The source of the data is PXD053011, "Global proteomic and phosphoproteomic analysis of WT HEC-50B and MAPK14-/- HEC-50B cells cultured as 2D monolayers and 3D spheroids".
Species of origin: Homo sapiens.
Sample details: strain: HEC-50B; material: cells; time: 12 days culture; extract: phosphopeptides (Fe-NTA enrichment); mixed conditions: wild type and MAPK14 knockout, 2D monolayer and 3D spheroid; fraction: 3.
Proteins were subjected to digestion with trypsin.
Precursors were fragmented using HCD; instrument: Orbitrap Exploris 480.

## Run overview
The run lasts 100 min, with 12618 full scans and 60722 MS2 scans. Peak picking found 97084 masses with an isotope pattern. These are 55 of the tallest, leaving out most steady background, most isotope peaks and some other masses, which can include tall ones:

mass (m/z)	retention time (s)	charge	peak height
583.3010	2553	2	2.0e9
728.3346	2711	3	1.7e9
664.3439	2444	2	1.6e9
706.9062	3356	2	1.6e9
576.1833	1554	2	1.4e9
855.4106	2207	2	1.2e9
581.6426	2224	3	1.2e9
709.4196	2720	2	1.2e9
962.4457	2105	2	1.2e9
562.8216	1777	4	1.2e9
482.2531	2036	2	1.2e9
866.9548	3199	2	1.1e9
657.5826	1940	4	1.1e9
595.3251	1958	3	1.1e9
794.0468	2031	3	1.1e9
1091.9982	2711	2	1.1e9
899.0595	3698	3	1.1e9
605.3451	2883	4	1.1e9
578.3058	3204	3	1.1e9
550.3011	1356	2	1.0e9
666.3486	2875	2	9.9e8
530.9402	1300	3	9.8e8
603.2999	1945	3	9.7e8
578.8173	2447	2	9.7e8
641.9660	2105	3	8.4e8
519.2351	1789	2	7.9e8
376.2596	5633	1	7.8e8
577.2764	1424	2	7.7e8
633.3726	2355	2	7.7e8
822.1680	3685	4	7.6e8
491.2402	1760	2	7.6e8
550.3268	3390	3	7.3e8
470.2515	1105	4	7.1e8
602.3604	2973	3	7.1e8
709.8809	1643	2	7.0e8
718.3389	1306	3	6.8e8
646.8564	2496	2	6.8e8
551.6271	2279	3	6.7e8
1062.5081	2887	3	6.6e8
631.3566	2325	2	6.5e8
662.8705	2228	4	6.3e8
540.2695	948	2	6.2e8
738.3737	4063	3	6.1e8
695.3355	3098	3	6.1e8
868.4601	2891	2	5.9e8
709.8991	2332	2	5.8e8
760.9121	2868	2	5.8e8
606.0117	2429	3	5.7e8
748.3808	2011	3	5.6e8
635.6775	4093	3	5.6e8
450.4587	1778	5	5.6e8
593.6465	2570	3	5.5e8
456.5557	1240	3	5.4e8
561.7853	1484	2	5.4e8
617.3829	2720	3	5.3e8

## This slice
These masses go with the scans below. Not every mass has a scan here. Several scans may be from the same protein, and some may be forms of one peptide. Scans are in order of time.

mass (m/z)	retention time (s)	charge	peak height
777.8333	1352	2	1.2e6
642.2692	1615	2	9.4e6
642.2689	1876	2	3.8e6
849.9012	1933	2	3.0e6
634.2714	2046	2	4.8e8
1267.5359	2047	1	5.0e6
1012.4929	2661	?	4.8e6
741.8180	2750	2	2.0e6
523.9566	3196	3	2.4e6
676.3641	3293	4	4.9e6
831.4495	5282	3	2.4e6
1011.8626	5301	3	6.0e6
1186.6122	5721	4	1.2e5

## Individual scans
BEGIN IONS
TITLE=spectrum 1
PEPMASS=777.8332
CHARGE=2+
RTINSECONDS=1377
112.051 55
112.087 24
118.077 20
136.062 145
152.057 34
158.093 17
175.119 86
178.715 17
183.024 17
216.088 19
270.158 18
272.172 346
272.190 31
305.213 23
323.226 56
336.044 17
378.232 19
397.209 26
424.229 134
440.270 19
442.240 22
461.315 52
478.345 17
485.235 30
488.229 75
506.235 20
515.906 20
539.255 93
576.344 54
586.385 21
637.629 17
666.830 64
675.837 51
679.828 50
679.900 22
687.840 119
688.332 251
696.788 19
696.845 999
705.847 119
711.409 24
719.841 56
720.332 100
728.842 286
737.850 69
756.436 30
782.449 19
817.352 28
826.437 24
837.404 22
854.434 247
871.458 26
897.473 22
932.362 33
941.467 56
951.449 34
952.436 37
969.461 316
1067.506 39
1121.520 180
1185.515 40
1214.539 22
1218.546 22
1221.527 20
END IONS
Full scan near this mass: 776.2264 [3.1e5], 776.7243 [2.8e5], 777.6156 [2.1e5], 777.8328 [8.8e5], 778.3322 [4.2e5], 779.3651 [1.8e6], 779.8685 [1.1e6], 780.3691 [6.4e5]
Peak labels:
175.119: y1 +R
272.172: y2 +P
461.315: b1 +[TMTpro]-R
576.344: b2 +D
854.434: b4 +YD
969.461: b5 +D
485.235: b5^2+
158.093: y1-17
488.229: y4-98
837.404: b4-17
951.449: b5-18
952.436: b5-17
1185.515: b7-98
711.409: a3
826.437: a4
941.467: a5
728.842: parent-98^2+
112.087: imm(R-17)
305.213: intact tag
Proposed peptides:
* [TMTpro]-RDYDDM[Oxidation]S[Phospho]PR	0.99

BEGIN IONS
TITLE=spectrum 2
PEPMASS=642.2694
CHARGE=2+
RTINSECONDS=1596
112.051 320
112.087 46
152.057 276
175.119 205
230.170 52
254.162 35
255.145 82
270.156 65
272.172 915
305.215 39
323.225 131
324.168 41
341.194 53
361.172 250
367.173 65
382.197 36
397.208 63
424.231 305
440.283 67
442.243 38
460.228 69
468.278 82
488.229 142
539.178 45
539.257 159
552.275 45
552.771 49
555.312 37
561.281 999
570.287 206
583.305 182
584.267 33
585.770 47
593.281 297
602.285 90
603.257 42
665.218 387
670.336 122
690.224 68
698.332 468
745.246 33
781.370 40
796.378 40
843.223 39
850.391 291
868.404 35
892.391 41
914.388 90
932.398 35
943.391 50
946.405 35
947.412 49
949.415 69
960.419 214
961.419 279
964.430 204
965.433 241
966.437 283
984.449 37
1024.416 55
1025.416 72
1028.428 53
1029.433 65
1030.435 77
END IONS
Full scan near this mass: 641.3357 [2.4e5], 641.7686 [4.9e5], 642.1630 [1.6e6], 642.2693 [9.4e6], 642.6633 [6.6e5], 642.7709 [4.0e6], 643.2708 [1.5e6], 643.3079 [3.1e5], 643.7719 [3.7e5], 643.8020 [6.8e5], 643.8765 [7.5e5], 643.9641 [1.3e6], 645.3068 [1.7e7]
Relative to scan 1, the neutral mass is about 271.13 Da lighter. Recurring here: that scan's y1 and y2. Shifted by that mass: scan 1's b4 to 583.305 (b2 here), b5 to 698.332 (b3 here).
Peak labels:
175.119: y1 +R
272.172: y2 +P
468.278: b1 +[TMTpro]-Y
583.305: b2 +D
698.332: b3 +D
254.162: y2-18
255.145: y2-17
341.194: y3-98
488.229: y4-98
603.257: y5-98
781.370: b4-64
914.388: b5-98
440.283: a1
555.312: a2
670.336: a3
593.281: parent-98^2+
112.087: imm(R-17)
305.215: intact tag
Proposed peptides:
* [TMTpro]-YDDM[Oxidation]S[Phospho]PR	0.99

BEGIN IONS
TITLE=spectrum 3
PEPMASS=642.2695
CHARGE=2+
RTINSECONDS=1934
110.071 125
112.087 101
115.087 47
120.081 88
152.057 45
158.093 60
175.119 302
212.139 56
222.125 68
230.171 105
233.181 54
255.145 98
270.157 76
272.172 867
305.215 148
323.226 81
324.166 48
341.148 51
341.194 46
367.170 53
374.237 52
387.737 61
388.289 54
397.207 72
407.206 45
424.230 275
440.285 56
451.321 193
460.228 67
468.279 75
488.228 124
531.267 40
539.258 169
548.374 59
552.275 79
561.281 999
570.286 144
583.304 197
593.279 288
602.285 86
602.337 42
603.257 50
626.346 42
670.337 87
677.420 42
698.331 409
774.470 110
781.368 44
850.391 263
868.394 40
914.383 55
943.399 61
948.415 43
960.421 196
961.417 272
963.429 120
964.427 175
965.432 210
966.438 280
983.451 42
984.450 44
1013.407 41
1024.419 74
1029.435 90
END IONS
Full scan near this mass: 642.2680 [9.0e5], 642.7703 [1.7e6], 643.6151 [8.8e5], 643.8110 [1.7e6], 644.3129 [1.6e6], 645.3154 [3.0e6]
Same precursor as scan 2, but 6 min later. Shared peaks include that scan's b1, b2, b3, y1 and y2.
Peak labels:
175.119: y1 +R
272.172: y2 +P
468.279: b1 +[TMTpro]-Y
583.304: b2 +D
698.331: b3 +D
158.093: y1-17
255.145: y2-17
341.194: y3-98
488.228: y4-98
603.257: y5-98
781.368: b4-64
914.383: b5-98
440.285: a1
670.337: a3
593.279: parent-98^2+
112.087: imm(R-17)
305.215: intact tag
Proposed peptides:
* [TMTpro]-YDDM[Oxidation]S[Phospho]PR	0.99

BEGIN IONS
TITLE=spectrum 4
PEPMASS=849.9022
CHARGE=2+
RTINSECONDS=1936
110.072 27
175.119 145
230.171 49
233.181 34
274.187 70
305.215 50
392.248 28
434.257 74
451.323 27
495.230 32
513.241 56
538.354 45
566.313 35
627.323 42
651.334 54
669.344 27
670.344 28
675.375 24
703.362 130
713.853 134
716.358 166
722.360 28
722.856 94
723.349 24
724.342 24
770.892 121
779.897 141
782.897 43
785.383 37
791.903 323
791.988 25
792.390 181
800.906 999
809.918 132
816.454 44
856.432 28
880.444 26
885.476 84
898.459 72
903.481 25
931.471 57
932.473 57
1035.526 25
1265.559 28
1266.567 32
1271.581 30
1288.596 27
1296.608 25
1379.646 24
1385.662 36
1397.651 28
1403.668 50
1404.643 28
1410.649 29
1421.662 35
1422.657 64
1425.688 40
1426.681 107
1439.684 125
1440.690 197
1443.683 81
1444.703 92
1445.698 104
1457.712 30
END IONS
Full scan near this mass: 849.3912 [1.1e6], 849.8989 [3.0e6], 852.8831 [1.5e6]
Peak labels:
175.119: y1 +R
274.187: y2 +V
716.358: y6
392.248: b1 +[TMTpro]-S
566.313: b3 +SS
816.454: b5 +HL
785.383: y7-98
898.459: y8-98
1035.526: y9-98
885.476: b6-98
110.072: imm(H)
305.215: intact tag
Proposed peptides:
* [TMTpro]-SSSHLS[Phospho]PSEEVR	0.98

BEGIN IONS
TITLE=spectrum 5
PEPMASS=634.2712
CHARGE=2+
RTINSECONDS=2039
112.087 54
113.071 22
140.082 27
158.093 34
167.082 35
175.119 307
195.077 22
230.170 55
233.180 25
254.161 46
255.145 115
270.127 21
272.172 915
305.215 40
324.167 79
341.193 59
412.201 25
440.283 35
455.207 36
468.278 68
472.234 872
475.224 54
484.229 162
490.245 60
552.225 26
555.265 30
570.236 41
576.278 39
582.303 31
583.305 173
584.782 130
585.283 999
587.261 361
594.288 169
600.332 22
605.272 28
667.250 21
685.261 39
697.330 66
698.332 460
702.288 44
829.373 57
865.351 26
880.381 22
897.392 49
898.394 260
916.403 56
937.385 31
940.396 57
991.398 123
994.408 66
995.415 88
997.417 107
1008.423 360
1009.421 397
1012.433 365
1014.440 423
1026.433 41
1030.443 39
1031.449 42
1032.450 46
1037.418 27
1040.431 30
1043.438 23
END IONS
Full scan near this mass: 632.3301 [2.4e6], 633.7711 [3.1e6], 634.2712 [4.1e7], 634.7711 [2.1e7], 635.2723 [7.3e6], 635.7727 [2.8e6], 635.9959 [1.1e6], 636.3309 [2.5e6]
Relative to scan 2, the neutral mass is about 16.00 Da lighter. Shared peaks include that scan's b1, b2, b3, y1 and y2.
Peak labels:
175.119: y1 +R
272.172: y2 +P
468.278: b1 +[TMTpro]-Y
583.305: b2 +D
698.332: b3 +D
829.373: b4 +M
158.093: y1-17
254.161: y2-18
255.145: y2-17
341.193: y3-98
472.234: y4-98
587.261: y5-98
702.288: y6-98
898.394: b5-98
440.283: a1
585.283: parent-98^2+
112.087: imm(R-17)
305.215: intact tag
Proposed peptides:
* [TMTpro]-YDDMS[Phospho]PR	0.99

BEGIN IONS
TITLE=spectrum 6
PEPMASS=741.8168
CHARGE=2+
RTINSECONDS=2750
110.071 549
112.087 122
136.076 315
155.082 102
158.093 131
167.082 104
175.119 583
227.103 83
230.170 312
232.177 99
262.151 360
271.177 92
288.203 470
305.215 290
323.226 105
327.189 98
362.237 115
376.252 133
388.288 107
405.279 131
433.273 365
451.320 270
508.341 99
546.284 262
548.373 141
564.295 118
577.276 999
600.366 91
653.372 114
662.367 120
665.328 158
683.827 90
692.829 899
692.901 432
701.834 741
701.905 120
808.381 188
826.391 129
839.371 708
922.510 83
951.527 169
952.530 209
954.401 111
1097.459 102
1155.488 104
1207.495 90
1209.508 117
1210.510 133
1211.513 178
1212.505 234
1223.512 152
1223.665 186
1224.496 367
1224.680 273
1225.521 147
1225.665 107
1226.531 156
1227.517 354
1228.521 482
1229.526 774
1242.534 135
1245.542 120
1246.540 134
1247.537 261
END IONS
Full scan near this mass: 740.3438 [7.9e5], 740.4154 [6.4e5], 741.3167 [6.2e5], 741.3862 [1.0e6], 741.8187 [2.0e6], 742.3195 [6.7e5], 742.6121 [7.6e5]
Peak labels:
175.119: y1 +R
288.203: y2 +L
577.276: y4 +C[Carbamidomethyl]E
839.371: y6 +FD
954.401: y7 +D
362.237: b1 +[TMTpro]-G
158.093: y1-17
271.177: y2-17
546.284: b3-98
808.381: b5-98
1097.459: b7-98
692.829: parent-98^2+
112.087: imm(R-17)
305.215: intact tag
Proposed peptides:
* [TMTpro]-GS[Phospho]DFDC[Carbamidomethyl]ELR	0.99

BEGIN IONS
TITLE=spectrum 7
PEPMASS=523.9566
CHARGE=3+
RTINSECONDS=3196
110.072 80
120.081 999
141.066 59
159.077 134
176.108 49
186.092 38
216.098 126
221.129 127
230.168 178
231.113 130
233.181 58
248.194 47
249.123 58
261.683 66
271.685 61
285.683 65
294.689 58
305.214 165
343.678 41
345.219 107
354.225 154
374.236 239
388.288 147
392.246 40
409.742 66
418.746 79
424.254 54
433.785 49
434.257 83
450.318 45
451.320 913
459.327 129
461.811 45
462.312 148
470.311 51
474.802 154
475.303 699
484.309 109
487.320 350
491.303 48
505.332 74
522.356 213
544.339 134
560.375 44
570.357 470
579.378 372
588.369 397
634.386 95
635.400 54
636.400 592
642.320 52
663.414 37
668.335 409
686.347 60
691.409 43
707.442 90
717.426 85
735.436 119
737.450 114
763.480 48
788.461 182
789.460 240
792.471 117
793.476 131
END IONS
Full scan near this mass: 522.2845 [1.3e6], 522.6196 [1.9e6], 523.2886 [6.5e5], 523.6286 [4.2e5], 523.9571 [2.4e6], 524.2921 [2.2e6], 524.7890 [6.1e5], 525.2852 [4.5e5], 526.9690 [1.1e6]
Peak labels:
451.320: y1 +K[TMTpro]
522.356: y2 +A
261.683: y2^2+
579.378: y3 +G
636.400: y4 +G
737.450: y5 +T
686.347: b3 +[TMTpro]-S[Phospho]LT
505.332: y2-17
487.320: b2-98
588.369: b3-98
668.335: b3-18
735.436: b4-98
491.303: parent-98^3+
141.066: int TG-18
159.077: int TG
216.098: int TGG
221.129: int TF-28
231.113: int TF-18
249.123: int TF
120.081: imm(F)
305.214: intact tag
Proposed peptides:
* [TMTpro]-S[Phospho]LTFTGGAK[TMTpro]	0.80
* [TMTpro]-SLT[Phospho]FTGGAK[TMTpro]	0.20
The doubt is over which residue is modified.

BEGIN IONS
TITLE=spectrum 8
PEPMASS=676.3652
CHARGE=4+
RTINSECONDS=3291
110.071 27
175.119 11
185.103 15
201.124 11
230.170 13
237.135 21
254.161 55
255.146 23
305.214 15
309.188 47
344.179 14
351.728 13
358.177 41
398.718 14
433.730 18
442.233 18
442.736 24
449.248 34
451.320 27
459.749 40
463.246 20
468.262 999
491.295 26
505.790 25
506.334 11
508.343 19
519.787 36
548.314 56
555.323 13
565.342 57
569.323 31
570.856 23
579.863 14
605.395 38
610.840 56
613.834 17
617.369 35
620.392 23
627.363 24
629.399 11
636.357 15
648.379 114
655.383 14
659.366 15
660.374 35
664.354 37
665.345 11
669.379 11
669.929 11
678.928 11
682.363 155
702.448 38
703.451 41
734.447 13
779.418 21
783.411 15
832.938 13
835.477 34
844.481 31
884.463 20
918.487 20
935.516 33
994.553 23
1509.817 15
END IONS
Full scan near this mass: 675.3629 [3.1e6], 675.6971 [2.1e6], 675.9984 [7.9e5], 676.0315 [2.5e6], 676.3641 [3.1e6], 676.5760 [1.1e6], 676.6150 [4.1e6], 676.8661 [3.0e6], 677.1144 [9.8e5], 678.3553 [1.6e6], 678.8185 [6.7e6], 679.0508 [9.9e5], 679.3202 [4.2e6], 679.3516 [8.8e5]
Peak labels:
175.119: y1 +R
682.363: y6
935.516: y8 +PR
468.262: y8^2+
783.411: y14^2+
832.938: y15^2+ +V
994.553: y18^2+ +PLL
358.177: b3^2+ +[TMTpro]-SRS[Phospho]
463.246: b5^2+ +PL
519.787: b6^2+ +L
569.323: b7^2+ +V
669.379: b9^2+ +TV
884.463: b13^2+
254.161: y2-18
255.146: y2-17
918.487: y8-17
459.749: y8-17^2+
617.369: b3-98
309.188: b3-98^2+
570.856: b8-98^2+
610.840: b8-18^2+
620.392: b9-98^2+
660.374: b9-18^2+
669.929: b10-98^2+
734.447: b11-98^2+
835.477: b13-98^2+
201.124: int VT
664.354: int PRPQGQ
305.214: intact tag
Proposed peptides:
* [TMTpro]-SRS[Phospho]PLLVTVVESDPRPQGQPR	0.80
* [TMTpro]-S[Phospho]RSPLLVTVVESDPRPQGQPR	0.15
The doubt is over which residue is modified.

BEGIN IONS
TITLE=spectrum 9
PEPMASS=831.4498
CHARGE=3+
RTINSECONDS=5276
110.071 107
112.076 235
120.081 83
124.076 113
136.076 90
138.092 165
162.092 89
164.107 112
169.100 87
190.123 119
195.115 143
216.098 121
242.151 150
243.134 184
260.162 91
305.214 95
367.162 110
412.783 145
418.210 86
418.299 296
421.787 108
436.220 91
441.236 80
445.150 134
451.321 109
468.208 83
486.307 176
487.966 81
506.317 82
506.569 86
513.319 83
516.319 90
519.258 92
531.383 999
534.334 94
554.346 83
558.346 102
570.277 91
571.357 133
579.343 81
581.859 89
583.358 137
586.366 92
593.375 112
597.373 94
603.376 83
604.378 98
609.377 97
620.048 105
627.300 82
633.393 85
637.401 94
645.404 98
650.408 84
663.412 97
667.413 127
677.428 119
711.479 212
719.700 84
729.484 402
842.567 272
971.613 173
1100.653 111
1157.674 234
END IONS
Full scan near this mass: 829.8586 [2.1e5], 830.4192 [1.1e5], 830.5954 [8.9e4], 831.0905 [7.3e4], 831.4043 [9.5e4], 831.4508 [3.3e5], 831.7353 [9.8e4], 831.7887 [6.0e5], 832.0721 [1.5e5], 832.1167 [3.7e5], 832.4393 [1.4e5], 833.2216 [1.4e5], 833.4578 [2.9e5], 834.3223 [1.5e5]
Peak labels:
260.162: y2 +QL
418.299: b1 +[TMTpro]-I
531.383: b2 +I
729.484: b4 +PT
842.567: b5 +L
971.613: b6 +E
1100.653: b7 +E
1157.674: b8 +G
242.151: y2-18
243.134: y2-17
711.479: b4-18
441.236: int PTLE
570.277: int PTLEE
627.300: int PTLEEG
305.214: intact tag
Proposed peptides:
* [TMTpro]-IIPTLEEGLQLPS[Phospho]PTATSQL	0.70
* [TMTpro]-IIPTLEEGLQLPSPT[Phospho]ATSQL	0.05
* [TMTpro]-IIPTLEEGLQLPSPTATS[Phospho]QL	0.05
The doubt is over which residue is modified.

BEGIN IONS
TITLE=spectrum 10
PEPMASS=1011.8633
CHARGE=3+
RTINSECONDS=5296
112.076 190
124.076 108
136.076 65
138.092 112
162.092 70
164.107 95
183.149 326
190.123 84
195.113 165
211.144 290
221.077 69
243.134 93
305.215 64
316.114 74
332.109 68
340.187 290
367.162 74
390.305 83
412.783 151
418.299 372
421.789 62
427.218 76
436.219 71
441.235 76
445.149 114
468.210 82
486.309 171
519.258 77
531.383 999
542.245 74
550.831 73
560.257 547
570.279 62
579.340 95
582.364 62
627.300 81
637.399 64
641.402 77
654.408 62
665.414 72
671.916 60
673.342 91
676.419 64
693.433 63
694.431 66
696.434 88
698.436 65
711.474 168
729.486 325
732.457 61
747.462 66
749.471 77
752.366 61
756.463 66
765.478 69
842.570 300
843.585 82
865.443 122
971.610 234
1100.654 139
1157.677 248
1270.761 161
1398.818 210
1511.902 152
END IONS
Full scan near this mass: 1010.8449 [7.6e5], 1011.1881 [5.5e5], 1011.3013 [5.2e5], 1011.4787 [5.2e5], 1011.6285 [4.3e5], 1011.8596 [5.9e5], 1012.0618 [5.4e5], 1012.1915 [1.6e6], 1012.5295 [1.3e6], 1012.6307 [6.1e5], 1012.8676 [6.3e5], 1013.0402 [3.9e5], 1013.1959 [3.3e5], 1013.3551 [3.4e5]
Peak labels:
221.077: y2 +SD
560.257: y5 +PLE
673.342: y6 +L
418.299: b1 +[TMTpro]-I
531.383: b2 +I
729.486: b4 +PT
842.570: b5 +L
971.610: b6 +E
1100.654: b7 +E
1157.677: b8 +G
1270.761: b9 +L
1398.818: b10 +Q
1511.902: b11 +L
332.109: y3-18
542.245: y5-18
711.474: b4-18
390.305: a1
183.149: int IP-28
211.144: int IP
243.134: int LE
316.114: int EEG
340.187: int PLE
427.218: int PLES
441.235: int PTLE
570.279: int PTLEE
627.300: int PTLEEG
305.215: intact tag
Proposed peptides:
* [TMTpro]-IIPTLEEGLQLPS[Phospho]PTATSQLPLESD	0.70
* [TMTpro]-IIPTLEEGLQLPSPTATS[Phospho]QLPLESD	0.10
* [TMTpro]-IIPTLEEGLQLPSPTAT[Phospho]SQLPLESD	0.10
* [TMTpro]-IIPTLEEGLQLPSPT[Phospho]ATSQLPLESD	0.05
The doubt is over which residue is modified.

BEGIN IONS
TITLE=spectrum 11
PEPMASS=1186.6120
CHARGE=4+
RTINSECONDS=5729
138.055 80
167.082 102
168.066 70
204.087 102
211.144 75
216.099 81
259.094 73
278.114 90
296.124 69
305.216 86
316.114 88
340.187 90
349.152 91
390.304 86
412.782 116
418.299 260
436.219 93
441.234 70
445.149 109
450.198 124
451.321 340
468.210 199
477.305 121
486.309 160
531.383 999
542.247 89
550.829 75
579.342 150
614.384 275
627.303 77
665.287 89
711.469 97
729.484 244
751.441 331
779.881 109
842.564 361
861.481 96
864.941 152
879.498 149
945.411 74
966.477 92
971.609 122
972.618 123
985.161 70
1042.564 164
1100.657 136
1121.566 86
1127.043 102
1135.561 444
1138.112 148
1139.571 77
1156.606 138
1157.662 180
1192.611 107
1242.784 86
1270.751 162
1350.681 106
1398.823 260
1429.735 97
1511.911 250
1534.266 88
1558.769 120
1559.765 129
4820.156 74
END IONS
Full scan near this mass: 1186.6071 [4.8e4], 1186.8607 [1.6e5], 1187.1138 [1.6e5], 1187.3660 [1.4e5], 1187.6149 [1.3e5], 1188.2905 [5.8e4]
Peak labels:
451.321: y1 +K[TMTpro]
614.384: y2 +Y
751.441: y3 +H
879.498: y4 +Q
1042.564: y5 +Y
1156.606: y6 +N
1429.735: y8 +C[Carbamidomethyl]L
1558.769: y9 +E
779.881: y9^2+
864.941: y11^2+ +AV
1135.561: y16^2+
418.299: b1 +[TMTpro]-I
531.383: b2 +I
729.484: b4 +PT
842.564: b5 +L
971.609: b6 +E
1100.657: b7 +E
1157.662: b8 +G
1270.751: b9 +L
1398.823: b10 +Q
1511.911: b11 +L
1139.571: y6-17
1127.043: y16-17^2+
711.469: b4-18
390.304: a1
211.144: int IP
216.099: int SQ
259.094: int EE
278.114: int NY
316.114: int EEG
340.187: int PLE
441.234: int PTLE
542.247: int PLESD
627.303: int PTLEEG
305.216: intact tag
972.618: b6 isotope
1559.765: y9 isotope
Proposed peptides:
* [TMTpro]-IIPTLEEGLQLPS[Phospho]PTATSQLPLESDAVEC[Carbamidomethyl]LNYQHYK[TMTpro]	0.65
* [TMTpro]-IIPTLEEGLQLPSPTATS[Phospho]QLPLESDAVEC[Carbamidomethyl]LNYQHYK[TMTpro]	0.15
* [TMTpro]-IIPTLEEGLQLPSPT[Phospho]ATSQLPLESDAVEC[Carbamidomethyl]LNYQHYK[TMTpro]	0.10
* [TMTpro]-IIPTLEEGLQLPSPTAT[Phospho]SQLPLESDAVEC[Carbamidomethyl]LNYQHYK[TMTpro]	0.10
The doubt is over which residue is modified.

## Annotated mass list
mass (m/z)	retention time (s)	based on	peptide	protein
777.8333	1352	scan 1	[TMTpro]-RDYDDM[Oxidation]S[Phospho]PR	HNRNPK
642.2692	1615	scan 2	[TMTpro]-YDDM[Oxidation]S[Phospho]PR	HNRNPK
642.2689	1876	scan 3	[TMTpro]-YDDM[Oxidation]S[Phospho]PR	HNRNPK
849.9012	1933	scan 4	[TMTpro]-SSSHLS[Phospho]PSEEVR	TASOR2
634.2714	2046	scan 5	[TMTpro]-YDDMS[Phospho]PR	HNRNPK
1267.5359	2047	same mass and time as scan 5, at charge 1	[TMTpro]-YDDMS[Phospho]PR	HNRNPK
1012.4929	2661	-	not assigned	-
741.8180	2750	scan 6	[TMTpro]-GS[Phospho]DFDC[Carbamidomethyl]ELR	HNRNPK
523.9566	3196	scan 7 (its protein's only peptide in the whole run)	[TMTpro]-S[Phospho]LTFTGGAK[TMTpro] (site uncertain)	RASSF8 (rests on one peptide)
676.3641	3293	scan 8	[TMTpro]-SRS[Phospho]PLLVTVVESDPRPQGQPR (site uncertain)	TASOR2
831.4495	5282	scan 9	[TMTpro]-IIPTLEEGLQLPS[Phospho]PTATSQL (site uncertain)	HNRNPK
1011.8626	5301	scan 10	[TMTpro]-IIPTLEEGLQLPS[Phospho]PTATSQLPLESD (site uncertain)	HNRNPK
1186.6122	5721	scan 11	[TMTpro]-IIPTLEEGLQLPS[Phospho]PTATSQLPLESDAVEC[Carbamidomethyl]LNYQHYK[TMTpro] (site uncertain)	HNRNPK

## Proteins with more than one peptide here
- Scans 1, 2, 3, 5, 6, 9, 10 and 11: 6 peptides of Heterogeneous nuclear ribonucleoprotein K (HNRNPK, P61978). These scans cover residues 104-148 and 278-286 of its 463 residues.
- Scans 4 and 8: 2 peptides of Protein TASOR 2 (TASOR2, Q5VWN6). These scans cover residues 1167-1178 and 2035-2055 of its 2430 residues.